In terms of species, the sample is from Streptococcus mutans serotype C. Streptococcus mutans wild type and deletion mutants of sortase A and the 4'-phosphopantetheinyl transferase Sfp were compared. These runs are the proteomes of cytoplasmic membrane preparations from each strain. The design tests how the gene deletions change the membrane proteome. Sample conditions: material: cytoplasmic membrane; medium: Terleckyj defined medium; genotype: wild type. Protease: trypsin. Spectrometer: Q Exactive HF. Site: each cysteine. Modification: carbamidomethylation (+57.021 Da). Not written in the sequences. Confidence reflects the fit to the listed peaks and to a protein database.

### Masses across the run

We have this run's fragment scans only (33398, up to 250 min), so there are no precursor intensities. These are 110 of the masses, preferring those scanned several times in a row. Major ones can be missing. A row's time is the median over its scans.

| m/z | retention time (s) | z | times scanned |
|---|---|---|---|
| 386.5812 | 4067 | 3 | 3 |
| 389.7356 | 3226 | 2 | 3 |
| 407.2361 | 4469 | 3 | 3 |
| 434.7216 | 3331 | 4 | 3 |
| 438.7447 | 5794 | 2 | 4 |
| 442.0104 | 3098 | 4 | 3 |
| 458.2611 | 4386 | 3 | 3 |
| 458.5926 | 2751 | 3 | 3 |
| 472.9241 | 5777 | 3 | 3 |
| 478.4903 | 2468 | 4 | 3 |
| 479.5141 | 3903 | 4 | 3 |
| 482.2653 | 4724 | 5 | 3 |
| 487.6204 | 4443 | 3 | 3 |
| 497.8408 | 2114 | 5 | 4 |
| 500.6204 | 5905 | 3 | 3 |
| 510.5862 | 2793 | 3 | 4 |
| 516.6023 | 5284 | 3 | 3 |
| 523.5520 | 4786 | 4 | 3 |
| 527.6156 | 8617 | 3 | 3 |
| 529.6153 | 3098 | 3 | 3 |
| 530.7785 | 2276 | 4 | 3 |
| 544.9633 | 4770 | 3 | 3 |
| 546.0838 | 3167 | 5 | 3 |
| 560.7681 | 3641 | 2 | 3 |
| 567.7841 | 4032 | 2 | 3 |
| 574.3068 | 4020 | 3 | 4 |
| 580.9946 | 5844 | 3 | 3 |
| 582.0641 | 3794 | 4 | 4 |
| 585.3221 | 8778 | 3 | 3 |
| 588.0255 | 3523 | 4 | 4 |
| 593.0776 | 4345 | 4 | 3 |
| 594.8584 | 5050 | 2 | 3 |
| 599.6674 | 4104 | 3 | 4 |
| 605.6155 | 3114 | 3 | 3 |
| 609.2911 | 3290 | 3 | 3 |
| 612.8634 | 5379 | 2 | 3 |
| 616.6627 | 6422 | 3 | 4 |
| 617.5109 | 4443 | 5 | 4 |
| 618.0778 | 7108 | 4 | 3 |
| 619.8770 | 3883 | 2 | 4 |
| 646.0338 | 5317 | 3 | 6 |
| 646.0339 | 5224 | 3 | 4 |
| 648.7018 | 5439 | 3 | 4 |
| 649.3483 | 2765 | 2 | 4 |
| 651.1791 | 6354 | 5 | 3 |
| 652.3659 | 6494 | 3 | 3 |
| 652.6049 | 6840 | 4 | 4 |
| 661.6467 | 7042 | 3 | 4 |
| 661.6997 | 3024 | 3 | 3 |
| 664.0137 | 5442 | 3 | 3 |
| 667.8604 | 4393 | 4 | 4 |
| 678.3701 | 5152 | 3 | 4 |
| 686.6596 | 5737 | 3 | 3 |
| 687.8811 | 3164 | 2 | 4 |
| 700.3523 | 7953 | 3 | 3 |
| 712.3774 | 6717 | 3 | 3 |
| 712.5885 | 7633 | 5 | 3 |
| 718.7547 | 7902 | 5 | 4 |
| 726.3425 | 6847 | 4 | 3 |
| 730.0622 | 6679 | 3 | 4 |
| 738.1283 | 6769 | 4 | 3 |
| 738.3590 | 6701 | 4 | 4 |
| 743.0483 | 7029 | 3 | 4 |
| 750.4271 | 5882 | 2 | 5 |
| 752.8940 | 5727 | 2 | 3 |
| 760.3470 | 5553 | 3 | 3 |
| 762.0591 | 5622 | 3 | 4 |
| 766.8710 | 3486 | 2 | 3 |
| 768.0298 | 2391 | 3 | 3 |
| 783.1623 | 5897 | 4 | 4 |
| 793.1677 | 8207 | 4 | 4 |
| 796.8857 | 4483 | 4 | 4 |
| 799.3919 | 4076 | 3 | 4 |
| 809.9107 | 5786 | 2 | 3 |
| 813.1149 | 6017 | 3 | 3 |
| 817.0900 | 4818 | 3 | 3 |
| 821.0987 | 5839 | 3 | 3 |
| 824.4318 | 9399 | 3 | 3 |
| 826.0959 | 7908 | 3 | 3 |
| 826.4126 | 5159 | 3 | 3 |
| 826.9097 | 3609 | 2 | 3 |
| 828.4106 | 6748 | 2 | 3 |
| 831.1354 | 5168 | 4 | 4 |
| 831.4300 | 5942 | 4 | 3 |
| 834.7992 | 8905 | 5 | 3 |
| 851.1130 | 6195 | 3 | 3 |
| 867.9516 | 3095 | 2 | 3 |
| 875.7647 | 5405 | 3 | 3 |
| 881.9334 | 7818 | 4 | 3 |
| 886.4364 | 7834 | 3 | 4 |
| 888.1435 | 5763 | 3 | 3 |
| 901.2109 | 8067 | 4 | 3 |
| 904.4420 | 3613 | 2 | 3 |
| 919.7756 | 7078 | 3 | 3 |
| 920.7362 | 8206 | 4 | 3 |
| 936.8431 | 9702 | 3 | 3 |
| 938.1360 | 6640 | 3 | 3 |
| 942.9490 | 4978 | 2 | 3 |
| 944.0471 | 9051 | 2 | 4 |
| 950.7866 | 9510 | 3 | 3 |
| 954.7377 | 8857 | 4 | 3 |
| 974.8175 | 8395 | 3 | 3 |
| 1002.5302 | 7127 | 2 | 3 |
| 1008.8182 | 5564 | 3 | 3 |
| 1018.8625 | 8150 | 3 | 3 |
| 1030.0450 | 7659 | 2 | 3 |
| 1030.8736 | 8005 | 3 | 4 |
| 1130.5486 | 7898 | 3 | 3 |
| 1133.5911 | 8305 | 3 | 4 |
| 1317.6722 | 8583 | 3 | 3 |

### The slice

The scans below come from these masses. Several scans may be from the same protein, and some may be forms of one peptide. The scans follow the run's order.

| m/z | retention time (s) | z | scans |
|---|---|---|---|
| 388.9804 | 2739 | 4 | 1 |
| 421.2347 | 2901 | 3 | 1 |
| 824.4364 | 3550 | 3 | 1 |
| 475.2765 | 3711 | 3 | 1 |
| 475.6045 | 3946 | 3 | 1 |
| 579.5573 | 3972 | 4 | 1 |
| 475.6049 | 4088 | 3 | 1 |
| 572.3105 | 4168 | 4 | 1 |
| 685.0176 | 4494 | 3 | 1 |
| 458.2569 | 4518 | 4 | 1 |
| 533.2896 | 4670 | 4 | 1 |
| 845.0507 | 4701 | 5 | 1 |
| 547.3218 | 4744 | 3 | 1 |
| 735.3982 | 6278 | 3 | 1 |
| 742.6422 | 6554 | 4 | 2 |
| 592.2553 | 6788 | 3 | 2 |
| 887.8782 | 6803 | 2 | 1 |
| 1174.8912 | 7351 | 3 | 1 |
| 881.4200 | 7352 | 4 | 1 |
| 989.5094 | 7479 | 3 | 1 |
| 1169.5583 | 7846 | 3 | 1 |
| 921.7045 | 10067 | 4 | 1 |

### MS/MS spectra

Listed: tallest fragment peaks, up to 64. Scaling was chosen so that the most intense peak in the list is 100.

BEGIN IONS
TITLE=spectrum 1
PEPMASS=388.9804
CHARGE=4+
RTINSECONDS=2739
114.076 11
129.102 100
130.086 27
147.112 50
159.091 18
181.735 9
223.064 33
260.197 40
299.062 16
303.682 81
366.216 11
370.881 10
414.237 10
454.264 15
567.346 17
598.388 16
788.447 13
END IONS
Putative peptide: KDLPLTPN(deam)GKIDIK (fairly high)
Protein: D-alanine--D-alanyl carrier protein ligase (dltA, Q53526)
Annotated peaks:
129.102: y1-H2O
147.112: y1
260.197: y2
130.086: y1-NH3
567.346: b5
598.388: y5-H2O
454.264: b4
788.447: y7

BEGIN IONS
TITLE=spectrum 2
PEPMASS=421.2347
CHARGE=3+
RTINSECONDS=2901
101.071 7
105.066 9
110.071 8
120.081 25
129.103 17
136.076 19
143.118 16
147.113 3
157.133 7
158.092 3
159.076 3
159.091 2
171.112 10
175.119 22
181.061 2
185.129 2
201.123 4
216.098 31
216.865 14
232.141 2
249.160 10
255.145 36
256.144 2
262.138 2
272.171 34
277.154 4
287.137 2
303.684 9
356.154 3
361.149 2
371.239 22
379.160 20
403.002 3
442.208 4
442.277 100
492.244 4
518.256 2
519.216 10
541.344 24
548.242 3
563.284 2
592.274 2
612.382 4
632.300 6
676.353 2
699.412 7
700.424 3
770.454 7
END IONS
Putative peptide: SQYIASAVAVPR (high)
Protein: D-alanine--D-alanyl carrier protein ligase (dltA, Q53526)
Annotated peaks:
442.277: y4
255.145: y2-NH3
272.171: y2
216.098: b2
541.344: y5
371.239: y3
175.119: y1
379.160: b3
136.076: imm Y
143.118: internal-AV-CO
171.112: internal-AV
249.160: internal-YI-CO
157.133: internal-IA-CO
770.454: y8
699.412: y7
101.071: imm Q
632.300: b6-H2O
277.154: internal-YI
492.244: b4
612.382: y6
159.076: internal-AS
158.092: y1-NH3
563.284: b5
185.129: internal-IA
361.149: b3-H2O

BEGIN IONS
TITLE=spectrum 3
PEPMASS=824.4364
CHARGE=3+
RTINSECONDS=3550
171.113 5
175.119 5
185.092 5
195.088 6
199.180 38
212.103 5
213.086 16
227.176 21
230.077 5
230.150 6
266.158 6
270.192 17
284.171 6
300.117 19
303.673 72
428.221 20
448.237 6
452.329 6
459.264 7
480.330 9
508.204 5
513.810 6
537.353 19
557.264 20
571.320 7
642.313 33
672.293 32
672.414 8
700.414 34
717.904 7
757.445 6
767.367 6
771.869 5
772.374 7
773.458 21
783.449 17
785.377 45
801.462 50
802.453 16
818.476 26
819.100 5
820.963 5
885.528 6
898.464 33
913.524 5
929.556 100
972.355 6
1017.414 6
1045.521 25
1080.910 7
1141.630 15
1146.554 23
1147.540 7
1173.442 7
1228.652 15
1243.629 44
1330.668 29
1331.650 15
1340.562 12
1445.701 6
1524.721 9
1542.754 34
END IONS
Putative peptide: RLPIGYTKPDSPTFIIDESGHK (high)
Protein: D-alanine--D-alanyl carrier protein ligase (dltA, Q53526)
Annotated peaks:
929.556: b8
801.462: b7
785.377: y7
1243.629: y11
199.180: internal-II-CO
700.414: b6
1542.754: y14
898.464: y8
672.293: y6
1330.668: y12
1045.521: y9
227.176: internal-II
557.264: y5
428.221: y4
300.117: internal-PDS
537.353: b5
270.192: b2
783.449: b7-H2O
213.086: internal-PD
1228.652: b11
1141.630: b10
1524.721: y14-H2O
480.330: b4
672.414: a6
571.320: b10 2+
772.374: y14 2+ isotope
284.171: y2
230.150: internal-TK
1445.701: y13
767.367: y7-H2O
195.088: internal-GH
513.810: b9 2+
171.113: internal-IG
185.092: internal-SP
771.869: y14 2+
175.119: b3-H2O 2+

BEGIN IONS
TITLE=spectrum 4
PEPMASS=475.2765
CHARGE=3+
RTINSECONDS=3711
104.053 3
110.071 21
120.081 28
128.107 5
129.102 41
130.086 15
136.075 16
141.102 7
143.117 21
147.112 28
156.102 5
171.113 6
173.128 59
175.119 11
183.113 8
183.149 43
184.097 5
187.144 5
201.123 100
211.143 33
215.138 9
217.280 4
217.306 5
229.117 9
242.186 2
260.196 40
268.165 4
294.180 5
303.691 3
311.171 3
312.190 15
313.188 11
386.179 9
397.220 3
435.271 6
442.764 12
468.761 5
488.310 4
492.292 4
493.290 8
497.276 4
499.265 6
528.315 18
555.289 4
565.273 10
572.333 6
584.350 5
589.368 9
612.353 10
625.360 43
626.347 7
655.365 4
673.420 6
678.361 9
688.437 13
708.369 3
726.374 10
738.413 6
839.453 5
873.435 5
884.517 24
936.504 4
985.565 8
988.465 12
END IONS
Putative peptide: DLPLTPNGKIDIK (high)
Protein: D-alanine--D-alanyl carrier protein ligase (dltA, Q53526)
Annotated peaks:
201.123: a2
129.102: y1-H2O
260.196: y2
147.112: y1
884.517: y8
312.190: internal-PLT
130.086: y1-NH3
442.764: y8 2+
229.117: b2
985.565: y9
493.290: y9 2+
673.420: y6
468.761: b9 2+
294.180: internal-PLT-H2O
488.310: y4
936.504: b9
397.220: internal-PNGK
242.186: y2-H2O
Likely also present: TKVIFVIPPVNAK (3+, m/z 475.96): y5 528.315, b5 589.368, y6 625.360, b6 688.437

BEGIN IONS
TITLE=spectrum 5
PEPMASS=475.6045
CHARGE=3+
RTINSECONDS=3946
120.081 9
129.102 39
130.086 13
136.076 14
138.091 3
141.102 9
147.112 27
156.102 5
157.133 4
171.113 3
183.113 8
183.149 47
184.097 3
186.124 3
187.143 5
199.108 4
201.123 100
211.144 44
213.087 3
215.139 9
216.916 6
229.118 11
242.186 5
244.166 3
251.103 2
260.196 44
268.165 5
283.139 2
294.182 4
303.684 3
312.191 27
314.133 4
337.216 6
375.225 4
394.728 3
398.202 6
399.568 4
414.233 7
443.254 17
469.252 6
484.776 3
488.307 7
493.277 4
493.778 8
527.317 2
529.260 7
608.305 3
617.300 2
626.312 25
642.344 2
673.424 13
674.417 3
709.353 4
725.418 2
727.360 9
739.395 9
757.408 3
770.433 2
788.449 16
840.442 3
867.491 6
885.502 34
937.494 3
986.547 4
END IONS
Compared with scan 4, the neutral mass is about 0.98 Da heavier. Shared peaks include that scan's b2, y1, y2, y4 and y6. Shifted by that mass, divided by the ion's charge: scan 4's b9 to 937.494, b9 2+ to 469.252, y8 to 885.502, y8 2+ to 443.254, y9 to 986.547.
Putative peptide: DLPLTPN(deam)GKIDIK (high)
Protein: D-alanine--D-alanyl carrier protein ligase (dltA, Q53526)
Annotated peaks:
201.123: a2
183.149: internal-LP-CO
211.144: internal-LP
260.196: y2
129.102: y1-H2O
885.502: y8
147.112: y1
312.191: internal-PLT
626.312: internal-PN(deam)GKID
443.254: y8 2+
788.449: y7
673.424: y6
130.086: y1-NH3
229.118: b2
215.139: internal-LT
493.778: y9 2+
488.307: y4
414.233: internal-N(deam)GKI
337.216: y6 2+
867.491: y8-H2O
398.202: internal-PN(deam)GK
469.252: b9 2+
187.143: internal-LT-CO
242.186: y2-H2O
986.547: y9
314.133: internal-TPN(deam)
294.182: internal-PLT-H2O
375.225: y3
399.568: y11 3+
199.108: internal-TP
937.494: b9
186.124: internal-GK
394.728: y7 2+
484.776: y9-H2O 2+
171.113: internal-TP-CO
213.087: internal-PN(deam)
770.433: y7-H2O

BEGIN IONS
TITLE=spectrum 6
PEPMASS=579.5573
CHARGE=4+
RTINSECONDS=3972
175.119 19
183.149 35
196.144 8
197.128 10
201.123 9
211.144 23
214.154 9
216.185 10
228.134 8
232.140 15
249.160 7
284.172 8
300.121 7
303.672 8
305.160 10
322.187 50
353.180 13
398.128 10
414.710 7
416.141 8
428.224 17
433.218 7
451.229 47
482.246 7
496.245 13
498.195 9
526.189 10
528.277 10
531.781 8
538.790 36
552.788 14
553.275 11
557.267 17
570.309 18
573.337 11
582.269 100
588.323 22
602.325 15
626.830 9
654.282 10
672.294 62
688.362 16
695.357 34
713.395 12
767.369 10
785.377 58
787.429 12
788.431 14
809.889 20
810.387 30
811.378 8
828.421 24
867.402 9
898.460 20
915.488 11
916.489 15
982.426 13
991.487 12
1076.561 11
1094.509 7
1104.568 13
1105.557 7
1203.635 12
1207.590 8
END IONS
Relative to scan 3, this peptide measures about 156.09 Da lighter. Shared peaks include that scan's y2, y4, y5, y6, y7 and y8.
Putative peptide: LPIGYTKPDSPTFIIDESGHK (fairly high)
Protein: D-alanine--D-alanyl carrier protein ligase (dltA, Q53526)
Annotated peaks:
672.294: y6
785.377: y7
183.149: a2
211.144: b2
898.460: y8
428.224: y4
557.267: y5
528.277: b10-NH3 2+
654.282: y6-H2O
767.369: y7-H2O
626.830: b12-H2O 2+
284.172: y2
300.121: internal-PDS
Likely also present: LREEGKDYIVQDGDIMEFR (4+, m/z 579.04): y1 175.119, y2 322.187, y3 451.229, y4 582.269, y5 695.357, b6 713.395, b7 828.421, y7 867.402, y8 982.426, b8 991.487, b9 1104.568, b10 1203.635

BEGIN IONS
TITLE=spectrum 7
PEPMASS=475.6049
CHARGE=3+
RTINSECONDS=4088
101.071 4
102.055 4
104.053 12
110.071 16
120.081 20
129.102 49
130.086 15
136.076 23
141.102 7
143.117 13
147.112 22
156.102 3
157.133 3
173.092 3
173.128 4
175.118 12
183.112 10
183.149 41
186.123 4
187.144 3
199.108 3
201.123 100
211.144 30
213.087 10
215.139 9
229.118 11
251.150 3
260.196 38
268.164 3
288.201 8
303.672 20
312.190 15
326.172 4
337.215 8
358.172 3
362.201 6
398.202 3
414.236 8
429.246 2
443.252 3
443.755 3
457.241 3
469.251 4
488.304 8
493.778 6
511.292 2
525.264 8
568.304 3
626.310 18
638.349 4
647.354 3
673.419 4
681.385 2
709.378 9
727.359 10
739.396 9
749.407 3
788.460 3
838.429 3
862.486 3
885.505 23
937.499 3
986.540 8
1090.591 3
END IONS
The same precursor as scan 5, but 2 min later. Recurring here: that scan's y4, y6, y6 2+, y7, y8, y8 2+, y9 and y9 2+.
Putative peptide: DLPLTPN(deam)GKIDIK (high)
Protein: D-alanine--D-alanyl carrier protein ligase (dltA, Q53526)
Annotated peaks:
201.123: a2
129.102: y1-H2O
260.196: y2
885.505: y8
147.112: y1
626.310: internal-PN(deam)GKID
130.086: y1-NH3
312.190: internal-PLT
229.118: b2
337.215: y6 2+
488.304: y4
986.540: y9
414.236: internal-N(deam)GKI
493.778: y9 2+
673.419: y6
326.172: b3
469.251: b9 2+
937.499: b9
788.460: y7
443.252: y8 2+
398.202: internal-PN(deam)GK

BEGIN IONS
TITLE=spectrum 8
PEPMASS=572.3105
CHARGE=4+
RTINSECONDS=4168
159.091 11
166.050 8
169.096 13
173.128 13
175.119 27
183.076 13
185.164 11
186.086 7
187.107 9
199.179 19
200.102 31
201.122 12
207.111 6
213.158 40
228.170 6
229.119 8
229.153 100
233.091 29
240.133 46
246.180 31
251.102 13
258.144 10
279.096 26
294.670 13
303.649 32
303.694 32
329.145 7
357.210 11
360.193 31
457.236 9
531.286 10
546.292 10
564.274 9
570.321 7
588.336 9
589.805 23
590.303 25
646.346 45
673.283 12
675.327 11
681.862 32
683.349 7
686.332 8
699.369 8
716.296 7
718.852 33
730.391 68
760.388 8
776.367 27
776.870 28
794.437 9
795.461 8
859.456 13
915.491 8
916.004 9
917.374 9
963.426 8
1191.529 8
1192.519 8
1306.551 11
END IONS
Putative peptide: AQEKIEKPALSFLQDAWRR (fairly high)
Protein: ABC transporter permease (IGS65_006540, A0AAX1K0T4)
Annotated peaks:
730.391: y12 2+
646.346: y10 2+
681.862: y11 2+
200.102: b2
175.119: y1
590.303: y9 2+ isotope
589.805: y9 2+
183.076: b2-NH3
294.670: y4 2+
159.091: imm W
546.292: y8 2+
588.336: y4
794.437: y13 2+
457.236: b4
686.332: y5-NH3
699.369: b6
915.491: y15 2+
570.321: b5
329.145: b3

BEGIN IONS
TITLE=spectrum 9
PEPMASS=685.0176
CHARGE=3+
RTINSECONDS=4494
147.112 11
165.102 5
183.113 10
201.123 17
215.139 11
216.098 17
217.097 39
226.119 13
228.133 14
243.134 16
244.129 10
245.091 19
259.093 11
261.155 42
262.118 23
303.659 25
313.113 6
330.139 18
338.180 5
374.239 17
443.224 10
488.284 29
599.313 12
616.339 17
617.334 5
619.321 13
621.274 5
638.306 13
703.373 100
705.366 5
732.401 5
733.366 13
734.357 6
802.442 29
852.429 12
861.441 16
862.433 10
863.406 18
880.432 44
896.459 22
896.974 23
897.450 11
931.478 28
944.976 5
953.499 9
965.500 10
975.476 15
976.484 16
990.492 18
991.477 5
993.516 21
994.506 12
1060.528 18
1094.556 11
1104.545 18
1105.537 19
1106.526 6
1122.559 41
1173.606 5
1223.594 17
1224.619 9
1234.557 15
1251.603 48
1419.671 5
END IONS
Putative peptide: FNGYRIELEEVSQNLNK (high)
Protein: D-alanine--D-alanyl carrier protein ligase (dltA, Q53526)
Annotated peaks:
703.373: y6
1251.603: b10
880.432: b7
261.155: y2
1122.559: b9
802.442: y7
488.284: y4
931.478: y8
262.118: b2
896.459: y15 2+
993.516: b8
1105.537: b9-NH3
245.091: b2-NH3
863.406: b7-NH3
1060.528: y9
330.139: internal-SQN
1104.545: b9-H2O
216.098: internal-SQ
374.239: y3
616.339: y5
243.134: internal-IE
976.484: b8-NH3
228.133: internal-NL
638.306: b5
599.313: y5-NH3
147.112: y1
215.139: internal-IE-CO
259.093: internal-EE
1094.556: a9
244.129: y2-NH3
443.224: internal-SQNL
953.499: y16 2+
734.357: b6-NH3
621.274: b5-NH3
1173.606: y10

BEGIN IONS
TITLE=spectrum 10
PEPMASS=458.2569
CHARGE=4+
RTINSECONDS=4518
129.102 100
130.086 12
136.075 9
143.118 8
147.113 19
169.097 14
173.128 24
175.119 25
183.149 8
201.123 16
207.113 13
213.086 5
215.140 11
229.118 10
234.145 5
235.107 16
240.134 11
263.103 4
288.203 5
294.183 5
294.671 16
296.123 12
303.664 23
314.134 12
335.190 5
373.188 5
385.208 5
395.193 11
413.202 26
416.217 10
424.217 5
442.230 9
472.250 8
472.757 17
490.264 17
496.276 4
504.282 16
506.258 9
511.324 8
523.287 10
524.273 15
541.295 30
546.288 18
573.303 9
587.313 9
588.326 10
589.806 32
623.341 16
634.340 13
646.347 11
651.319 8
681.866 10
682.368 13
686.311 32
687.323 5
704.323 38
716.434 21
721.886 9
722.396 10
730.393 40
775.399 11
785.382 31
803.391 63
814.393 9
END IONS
Against scan 8, the neutral mass is about 456.21 Da lighter. Shared peaks include that scan's y1, y4 2+, y8 2+, y9 2+, y10 2+, y11 2+ and y12 2+.
Putative peptide: IEKPALSFLQDAWRR (high)
Protein: ABC transporter permease (IGS65_006540, A0AAX1K0T4)
Annotated peaks:
730.393: y12 2+
589.806: y9 2+
175.119: y1
546.288: y8 2+
472.757: y7 2+
294.671: y4 2+
682.368: y11 2+ isotope
646.347: y10 2+
215.140: a2
416.217: y6 2+
681.866: y11 2+
814.393: y6-NH3
721.886: y12-NH3 2+

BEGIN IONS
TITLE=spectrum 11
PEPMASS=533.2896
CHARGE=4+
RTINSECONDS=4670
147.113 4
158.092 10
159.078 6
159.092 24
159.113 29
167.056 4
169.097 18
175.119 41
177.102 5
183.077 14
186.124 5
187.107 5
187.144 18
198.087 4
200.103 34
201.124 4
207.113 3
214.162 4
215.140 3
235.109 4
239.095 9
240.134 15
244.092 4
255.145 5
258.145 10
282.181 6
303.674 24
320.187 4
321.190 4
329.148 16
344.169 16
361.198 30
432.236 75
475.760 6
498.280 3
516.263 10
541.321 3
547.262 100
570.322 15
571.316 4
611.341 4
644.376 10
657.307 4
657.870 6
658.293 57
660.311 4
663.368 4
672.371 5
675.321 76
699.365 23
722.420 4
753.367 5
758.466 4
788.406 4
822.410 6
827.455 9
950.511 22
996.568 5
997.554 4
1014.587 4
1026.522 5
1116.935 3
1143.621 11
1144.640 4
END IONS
Relative to scan 8, this peptide measures about 156.08 Da lighter. Shared peaks include that scan's b2, b3, b5, b6 and y1.
Putative peptide: AQEKIEKPALSFLQDAWR (high)
Protein: ABC transporter permease (IGS65_006540, A0AAX1K0T4)
Annotated peaks:
547.262: y4
675.321: y5
432.236: y3
658.293: y5-NH3
175.119: y1
200.103: b2
361.198: y2
159.092: imm W
699.365: b6
169.097: internal-PA
344.169: y2-NH3
329.148: b3
570.322: b5
240.134: internal-EK-H2O
183.077: b2-NH3
158.092: y1-NH3
258.145: internal-EK
827.455: b7
282.181: internal-PAL
201.124: internal-LS
788.406: y6
657.307: y5-H2O
244.092: internal-QD
235.109: internal-SF
498.280: b9 2+
207.113: internal-SF-CO

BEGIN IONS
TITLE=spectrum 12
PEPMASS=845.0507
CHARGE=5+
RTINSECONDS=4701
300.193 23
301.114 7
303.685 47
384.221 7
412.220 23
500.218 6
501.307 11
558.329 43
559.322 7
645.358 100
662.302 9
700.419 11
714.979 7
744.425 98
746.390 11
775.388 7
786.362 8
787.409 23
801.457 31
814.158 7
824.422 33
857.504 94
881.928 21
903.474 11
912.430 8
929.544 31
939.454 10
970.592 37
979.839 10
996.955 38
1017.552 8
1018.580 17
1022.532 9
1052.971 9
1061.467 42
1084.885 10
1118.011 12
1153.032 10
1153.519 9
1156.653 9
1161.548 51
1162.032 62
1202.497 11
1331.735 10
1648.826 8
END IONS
Against scan 3, the neutral mass is about 1749.93 Da heavier. Shared peaks include that scan's b6, b7 and b8.
Putative peptide: RLPIGYTKPDSPTFIIDESGHKLAN(deam)GQQGEIIVSGPAVSK (medium); alternatively RLPIGYTKPDSPTFIIDESGHKLANGQQGEIIVSGPAVSK selected as M+1 (very low)
Either deamidation, or the instrument picked a heavier isotope.
Protein: D-alanine--D-alanyl carrier protein ligase (dltA, Q53526), if the peptide is right
Annotated peaks (best match):
645.358: y7
744.425: y8
857.504: y9
558.329: y6
970.592: y10
929.544: b8
801.457: b7
787.409: b14 2+
300.193: internal-IVS
501.307: y5
700.419: b6
979.839: b27 3+
1022.532: b18 2+
1156.653: y12
1017.552: y20 2+
301.114: internal-N(deam)GQ

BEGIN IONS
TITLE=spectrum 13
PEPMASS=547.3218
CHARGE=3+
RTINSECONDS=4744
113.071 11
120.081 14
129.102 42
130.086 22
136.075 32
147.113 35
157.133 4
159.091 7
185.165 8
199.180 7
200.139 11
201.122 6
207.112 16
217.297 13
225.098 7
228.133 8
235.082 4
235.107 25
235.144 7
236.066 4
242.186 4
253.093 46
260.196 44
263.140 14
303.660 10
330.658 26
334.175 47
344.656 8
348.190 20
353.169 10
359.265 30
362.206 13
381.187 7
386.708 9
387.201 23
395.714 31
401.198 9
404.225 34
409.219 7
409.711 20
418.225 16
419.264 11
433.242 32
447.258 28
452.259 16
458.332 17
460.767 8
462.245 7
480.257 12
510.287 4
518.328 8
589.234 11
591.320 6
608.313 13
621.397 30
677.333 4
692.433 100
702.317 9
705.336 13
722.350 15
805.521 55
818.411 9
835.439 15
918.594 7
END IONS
Putative peptide: DHKVQNLLAYVVLK (high)
Protein: D-alanine--D-alanyl carrier protein ligase (dltA, Q53526)
Annotated peaks:
692.433: y6
805.521: y7
334.175: internal-AYV
253.093: b2
260.196: y2
129.102: y1-H2O
147.113: y1
136.075: imm Y
433.242: internal-AYVV
359.265: y3
621.397: y5
447.258: internal-LAYV
235.107: internal-AY
130.086: y1-NH3
409.711: b7-NH3 2+
348.190: internal-LAY
458.332: y4
207.112: internal-AY-CO
452.259: a4
418.225: b7 2+
722.350: b6
835.439: b7
263.140: internal-YV
608.313: b5
362.206: internal-YVV
705.336: b6-NH3
480.257: b4
200.139: internal-VQ-CO
353.169: b6-NH3 2+
818.411: b7-NH3
228.133: internal-VQ
462.245: b4-H2O
235.144: internal-YV-CO
918.594: y8
381.187: b3
225.098: a2
409.219: b7-H2O 2+
510.287: b9 2+
235.082: b2-H2O
242.186: y2-H2O

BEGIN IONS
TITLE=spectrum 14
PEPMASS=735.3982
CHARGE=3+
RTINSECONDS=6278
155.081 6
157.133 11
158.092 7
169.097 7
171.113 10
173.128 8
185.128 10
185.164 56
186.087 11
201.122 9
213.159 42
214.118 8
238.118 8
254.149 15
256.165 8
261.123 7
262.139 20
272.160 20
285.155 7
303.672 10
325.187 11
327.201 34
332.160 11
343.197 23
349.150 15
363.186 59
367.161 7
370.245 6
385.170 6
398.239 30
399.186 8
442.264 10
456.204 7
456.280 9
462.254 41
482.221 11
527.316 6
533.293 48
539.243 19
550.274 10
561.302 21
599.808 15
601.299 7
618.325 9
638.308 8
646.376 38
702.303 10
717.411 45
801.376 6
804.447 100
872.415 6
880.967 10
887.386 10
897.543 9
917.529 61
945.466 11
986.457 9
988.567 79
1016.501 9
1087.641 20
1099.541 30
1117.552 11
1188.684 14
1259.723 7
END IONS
Putative peptide: IVNAYGPTEATVALSALAVTDK (high)
Protein: D-alanine--D-alanyl carrier protein ligase (dltA, Q53526)
Annotated peaks:
804.447: y8
988.567: y10
917.529: y9
363.186: y3
185.164: a2
533.293: y5
717.411: y7
213.159: b2
462.254: y4
646.376: y6
327.201: b3
1099.541: b11-H2O
398.239: b4
343.197: internal-ATVA
561.302: b5
272.160: internal-ATV
262.139: y2
1087.641: y11
349.150: internal-NAY
254.149: internal-ATV-H2O
1188.684: y12
945.466: b9
186.087: internal-NA
157.133: internal-AL-CO
1117.552: b11
185.128: internal-AL
171.113: internal-VA
618.325: b6
201.122: internal-TV
1016.501: b10
173.128: internal-TV-CO
399.186: internal-PTEA
256.165: internal-ALA
214.118: internal-VN
1259.723: y13
285.155: internal-VNA
158.092: internal-NA-CO
601.299: b6-NH3
385.170: internal-GPTE
155.081: internal-GP
370.245: a4

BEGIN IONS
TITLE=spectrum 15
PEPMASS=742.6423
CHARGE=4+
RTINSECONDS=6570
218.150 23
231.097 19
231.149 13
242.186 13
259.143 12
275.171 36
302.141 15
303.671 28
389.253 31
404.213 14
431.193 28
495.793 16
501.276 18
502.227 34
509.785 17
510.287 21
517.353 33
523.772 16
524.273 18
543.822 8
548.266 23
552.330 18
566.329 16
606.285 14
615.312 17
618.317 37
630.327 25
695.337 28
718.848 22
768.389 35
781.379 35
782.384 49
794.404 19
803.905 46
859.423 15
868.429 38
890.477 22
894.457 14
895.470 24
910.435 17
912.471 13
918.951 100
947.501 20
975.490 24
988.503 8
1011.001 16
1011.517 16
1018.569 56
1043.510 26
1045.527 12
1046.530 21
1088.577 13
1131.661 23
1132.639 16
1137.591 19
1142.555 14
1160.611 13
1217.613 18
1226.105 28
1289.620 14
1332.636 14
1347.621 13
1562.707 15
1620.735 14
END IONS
Putative peptide: IVNAYGPTEATVALSALAVTDKMLETCK selected as M+1 (very low)
Protein: D-alanine--D-alanyl carrier protein ligase (dltA, Q53526), if the peptide is right
Annotated peaks:
618.317: b6
1011.517: y19 2+

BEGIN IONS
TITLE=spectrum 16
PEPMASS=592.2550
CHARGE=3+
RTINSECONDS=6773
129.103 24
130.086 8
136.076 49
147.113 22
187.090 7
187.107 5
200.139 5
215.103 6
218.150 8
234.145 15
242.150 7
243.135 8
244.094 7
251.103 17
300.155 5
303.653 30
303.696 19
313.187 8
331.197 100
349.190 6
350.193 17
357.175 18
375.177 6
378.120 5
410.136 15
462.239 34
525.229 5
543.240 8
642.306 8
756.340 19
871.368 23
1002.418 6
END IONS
Putative peptide: ADLQDVMMDYMMPSK (high)
Protein: D-alanine--D-alanyl carrier protein ligase (dltA, Q53526)
Annotated peaks:
331.197: y3
136.076: imm Y
462.239: y4
129.103: y1-H2O
871.368: y7
147.113: y1
756.340: y6
357.175: internal-DLQ
410.136: internal-MDY
234.145: y2
642.306: b6
543.240: b5
130.086: y1-NH3
313.187: y3-H2O
242.150: internal-LQ
244.094: internal-QD
1002.418: y8
215.103: internal-DV
525.229: b5-H2O
187.107: internal-DV-CO
300.155: b3

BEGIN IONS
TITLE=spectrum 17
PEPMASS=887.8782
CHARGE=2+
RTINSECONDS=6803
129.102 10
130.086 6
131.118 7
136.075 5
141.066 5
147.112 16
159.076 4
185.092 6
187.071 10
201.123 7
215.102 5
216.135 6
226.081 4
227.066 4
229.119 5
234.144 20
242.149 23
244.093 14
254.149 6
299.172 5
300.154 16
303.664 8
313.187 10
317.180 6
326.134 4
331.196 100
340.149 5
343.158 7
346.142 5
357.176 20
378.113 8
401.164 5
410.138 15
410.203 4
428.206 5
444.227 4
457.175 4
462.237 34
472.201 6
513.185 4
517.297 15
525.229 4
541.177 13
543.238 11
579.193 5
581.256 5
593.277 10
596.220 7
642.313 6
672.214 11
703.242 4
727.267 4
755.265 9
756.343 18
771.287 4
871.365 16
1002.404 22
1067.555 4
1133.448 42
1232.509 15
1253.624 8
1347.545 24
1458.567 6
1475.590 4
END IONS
Same neutral mass as scan 16, at another charge. The peaks in common include that scan's b6, y1, y2, y3, y4, y6, y7 and y8.
Putative peptide: ADLQDVMMDYMMPSK (high)
Protein: D-alanine--D-alanyl carrier protein ligase (dltA, Q53526)
Annotated peaks:
331.196: y3
1133.448: y9
462.237: y4
1347.545: y11
242.149: internal-LQ
1002.404: y8
234.144: y2
357.176: internal-DLQ
756.343: y6
300.154: b3
147.112: y1
871.365: y7
410.138: internal-MDY
1232.509: y10
244.093: internal-QD
541.177: internal-MMDY
543.238: b5
593.277: y5
129.102: y1-H2O
187.071: b2
313.187: y3-H2O
378.113: internal-MMD
201.123: internal-DL-CO
343.158: internal-QDV
185.092: internal-PS
216.135: y2-H2O
642.313: b6
1458.567: y12-NH3
472.201: internal-DLQD
130.086: y1-NH3
229.119: internal-DL
136.075: imm Y
346.142: internal-DVM
215.102: internal-DV
525.229: b5-H2O
159.076: a2
410.203: b4-H2O
444.227: y4-H2O
1475.590: y12

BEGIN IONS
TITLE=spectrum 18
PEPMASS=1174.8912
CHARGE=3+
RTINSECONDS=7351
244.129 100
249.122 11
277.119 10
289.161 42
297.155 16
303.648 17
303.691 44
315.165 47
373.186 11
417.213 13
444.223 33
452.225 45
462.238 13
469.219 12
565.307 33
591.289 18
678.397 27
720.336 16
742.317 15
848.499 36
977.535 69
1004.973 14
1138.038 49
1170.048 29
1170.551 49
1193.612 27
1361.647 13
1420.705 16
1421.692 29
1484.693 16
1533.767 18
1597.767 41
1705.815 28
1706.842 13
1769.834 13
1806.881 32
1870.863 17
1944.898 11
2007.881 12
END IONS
Putative peptide: TAAAFFEFEGLPAYHTGDLGSM(ox)TDEGLLLYGGR (fairly high)
Protein: D-alanine--D-alanyl carrier protein ligase (dltA, Q53526)
Annotated peaks:
244.129: b3
977.535: y9
1170.551: y22 2+ isotope
315.165: b4
452.225: y4
289.161: y3
1597.767: y15
848.499: y8
565.307: y5
444.223: b5-H2O
1806.881: y18-CH4SO
1170.048: y22 2+
678.397: y6
1193.612: y11
591.289: b6-H2O
1870.863: y18
1484.693: y14
297.155: b4-H2O
1420.705: y14-CH4SO
720.336: b7-H2O
462.238: b5
1769.834: y17
469.219: internal-PAYH
249.122: internal-FE-CO
277.119: internal-FE

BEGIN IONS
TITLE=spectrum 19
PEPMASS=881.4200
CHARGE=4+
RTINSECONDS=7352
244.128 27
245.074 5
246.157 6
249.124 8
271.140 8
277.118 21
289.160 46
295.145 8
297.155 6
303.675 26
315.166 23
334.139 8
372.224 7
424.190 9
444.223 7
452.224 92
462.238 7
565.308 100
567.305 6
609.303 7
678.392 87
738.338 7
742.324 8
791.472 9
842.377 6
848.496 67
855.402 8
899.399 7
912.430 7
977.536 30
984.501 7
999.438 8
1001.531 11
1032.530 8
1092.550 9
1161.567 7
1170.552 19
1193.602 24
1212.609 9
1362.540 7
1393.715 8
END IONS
The same neutral mass as scan 18, in a different charge state and at about the same time. Recurring here: scan 18's b5, y3, y4, y5, y6, y8, y9 and y11.
Putative peptide: TAAAFFEFEGLPAYHTGDLGSM(ox)TDEGLLLYGGR (fairly high)
Protein: D-alanine--D-alanyl carrier protein ligase (dltA, Q53526)
Annotated peaks:
565.308: y5
452.224: y4
678.392: y6
848.496: y8
289.160: y3
977.536: y9
244.128: b3
1193.602: y11
315.166: b4
277.118: internal-FE
791.472: y7
1092.550: y10
249.124: internal-FE-CO
334.139: internal-FEG
295.145: internal-FF
738.338: b7
444.223: b5-H2O
609.303: b6
462.238: b5
297.155: b4-H2O
245.074: internal-DE

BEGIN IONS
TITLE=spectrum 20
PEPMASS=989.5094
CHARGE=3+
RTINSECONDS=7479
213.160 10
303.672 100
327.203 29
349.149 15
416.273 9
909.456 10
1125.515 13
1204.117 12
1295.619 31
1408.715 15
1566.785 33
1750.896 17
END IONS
Compared with scan 14, the neutral mass is about 762.33 Da heavier. Recurring here: that scan's b2 and b3. Shifted by that mass: scan 14's y3 to 1125.515 (y9 here), y5 to 1295.619 (y11 here), y6 to 1408.715 (y12 here), y8 to 1566.785 (y14 here), y10 to 1750.896 (y16 here).
Putative peptide: IVNAYGPTEATVALSALAVTDKMLETCK (fairly high)
Protein: D-alanine--D-alanyl carrier protein ligase (dltA, Q53526)
Annotated peaks:
1566.785: y14
1295.619: y11
327.203: b3
1750.896: y16
349.149: internal-NAY
1408.715: y12
1125.515: y9
213.160: b2
909.456: y7

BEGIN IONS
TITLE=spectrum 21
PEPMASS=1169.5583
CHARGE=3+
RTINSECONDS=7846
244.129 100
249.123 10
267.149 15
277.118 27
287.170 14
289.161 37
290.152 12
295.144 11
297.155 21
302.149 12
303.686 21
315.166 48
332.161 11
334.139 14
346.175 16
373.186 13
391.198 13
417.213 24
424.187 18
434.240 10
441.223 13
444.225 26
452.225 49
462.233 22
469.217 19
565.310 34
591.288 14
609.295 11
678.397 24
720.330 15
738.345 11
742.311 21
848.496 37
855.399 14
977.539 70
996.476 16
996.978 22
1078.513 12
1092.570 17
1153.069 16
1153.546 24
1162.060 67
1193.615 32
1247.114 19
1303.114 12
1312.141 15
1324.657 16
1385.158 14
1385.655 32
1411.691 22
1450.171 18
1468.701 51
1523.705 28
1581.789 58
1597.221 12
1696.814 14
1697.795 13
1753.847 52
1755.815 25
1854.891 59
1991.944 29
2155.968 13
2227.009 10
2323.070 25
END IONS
Relative to scan 19, this peptide measures about 16.00 Da lighter. Shared peaks include scan 19's y3, y4, y5, y6, y8, y9, y10 and y11.
Putative peptide: TAAAFFEFEGLPAYHTGDLGSMTDEGLLLYGGR (high)
Protein: D-alanine--D-alanyl carrier protein ligase (dltA, Q53526)
Annotated peaks:
244.129: b3
977.539: y9
1162.060: y22 2+
1854.891: y18
1581.789: y15
1468.701: y14
452.225: y4
315.166: b4
289.161: y3
848.496: y8
565.310: y5
1193.615: y11
1385.655: y26 2+ isotope
1991.944: y19
277.118: internal-FE
444.225: b5-H2O
2323.070: y22
1153.546: y22-NH3 2+
678.397: y6
1411.691: y13
996.978: y19 2+ isotope
462.233: b5
297.155: b4-H2O
469.217: internal-PAYH
1247.114: y24 2+
424.187: internal-FFE
1092.570: y10
1324.657: y12
996.476: y19 2+
267.149: internal-FF-CO
720.330: b7-H2O
591.288: b6-H2O
287.170: a4
334.139: internal-FEG
1696.814: y16
1385.158: y26 2+
391.198: internal-LYGG
1303.114: y25-NH3 2+
290.152: internal-AAF
295.144: internal-FF
609.295: b6
332.161: internal-PAY
738.345: b7
249.123: internal-FE-CO
434.240: a5

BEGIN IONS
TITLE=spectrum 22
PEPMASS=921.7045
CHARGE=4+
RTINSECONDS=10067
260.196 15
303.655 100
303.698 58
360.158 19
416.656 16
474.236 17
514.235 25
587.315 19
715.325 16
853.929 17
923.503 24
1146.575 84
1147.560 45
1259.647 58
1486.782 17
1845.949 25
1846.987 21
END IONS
Putative peptide: DMIATIENFAQEQAEFPVYNILGEIHTYGELK (low)
Protein: D-alanine--D-alanyl carrier protein ligase (dltA, Q53526), if the peptide is right
Annotated peaks:
1146.575: y10
1259.647: y11
1845.949: y16
514.235: b5-H2O
360.158: b3
587.315: internal-PVYNI
1486.782: y13
474.236: internal-PVYN
260.196: y2

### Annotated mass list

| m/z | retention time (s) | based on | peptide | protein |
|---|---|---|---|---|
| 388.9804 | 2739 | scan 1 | KDLPLTPN(deam)GKIDIK | dltA |
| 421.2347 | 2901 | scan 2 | SQYIASAVAVPR | dltA |
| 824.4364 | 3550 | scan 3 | RLPIGYTKPDSPTFIIDESGHK | dltA |
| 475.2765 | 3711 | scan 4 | DLPLTPNGKIDIK | dltA |
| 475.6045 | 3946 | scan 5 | DLPLTPN(deam)GKIDIK | dltA |
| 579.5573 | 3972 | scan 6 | LPIGYTKPDSPTFIIDESGHK | dltA |
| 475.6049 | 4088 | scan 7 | DLPLTPN(deam)GKIDIK | dltA |
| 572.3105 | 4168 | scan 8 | AQEKIEKPALSFLQDAWRR | ABC transporter permease (A0AAX1K0T4) |
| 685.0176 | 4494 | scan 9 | FNGYRIELEEVSQNLNK | dltA |
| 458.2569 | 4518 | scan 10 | IEKPALSFLQDAWRR | ABC transporter permease (A0AAX1K0T4) |
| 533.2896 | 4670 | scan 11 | AQEKIEKPALSFLQDAWR | ABC transporter permease (A0AAX1K0T4) |
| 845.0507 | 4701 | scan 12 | RLPIGYTKPDSPTFIIDESGHKLAN(deam)GQQGEIIVSGPAVSK (uncertain) | dltA, if the peptide is right |
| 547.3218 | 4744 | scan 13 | DHKVQNLLAYVVLK | dltA |
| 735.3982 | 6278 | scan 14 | IVNAYGPTEATVALSALAVTDK | dltA |
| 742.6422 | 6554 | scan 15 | IVNAYGPTEATVALSALAVTDKMLETCK selected as M+1 (only a guess) | dltA, if the peptide is right |
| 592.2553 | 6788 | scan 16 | ADLQDVMMDYMMPSK | dltA |
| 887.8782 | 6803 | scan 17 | ADLQDVMMDYMMPSK | dltA |
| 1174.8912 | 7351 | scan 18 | TAAAFFEFEGLPAYHTGDLGSM(ox)TDEGLLLYGGR | dltA |
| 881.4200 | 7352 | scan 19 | TAAAFFEFEGLPAYHTGDLGSM(ox)TDEGLLLYGGR | dltA |
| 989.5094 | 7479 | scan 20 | IVNAYGPTEATVALSALAVTDKMLETCK | dltA |
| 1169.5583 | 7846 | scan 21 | TAAAFFEFEGLPAYHTGDLGSMTDEGLLLYGGR | dltA |
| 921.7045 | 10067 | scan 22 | DMIATIENFAQEQAEFPVYNILGEIHTYGELK (uncertain) | dltA, if the peptide is right |

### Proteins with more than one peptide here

- Scans 1, 2, 3, 4, 5, 6, 7, 9, 13, 14, 16, 17, 18, 19, 20 and 21: 11 peptides of D-alanine--D-alanyl carrier protein ligase (dltA, Q53526). These scans cover residues 296-345, 372-404, 411-439, 443-456, 475-489 and 494-507 of its 516 residues. Scans 12, 15 and 22 may belong here too.
- Scans 8, 10 and 11: 3 peptides of ABC transporter permease (IGS65_006540, A0AAX1K0T4). These scans cover residues 18-36 of its 343 residues.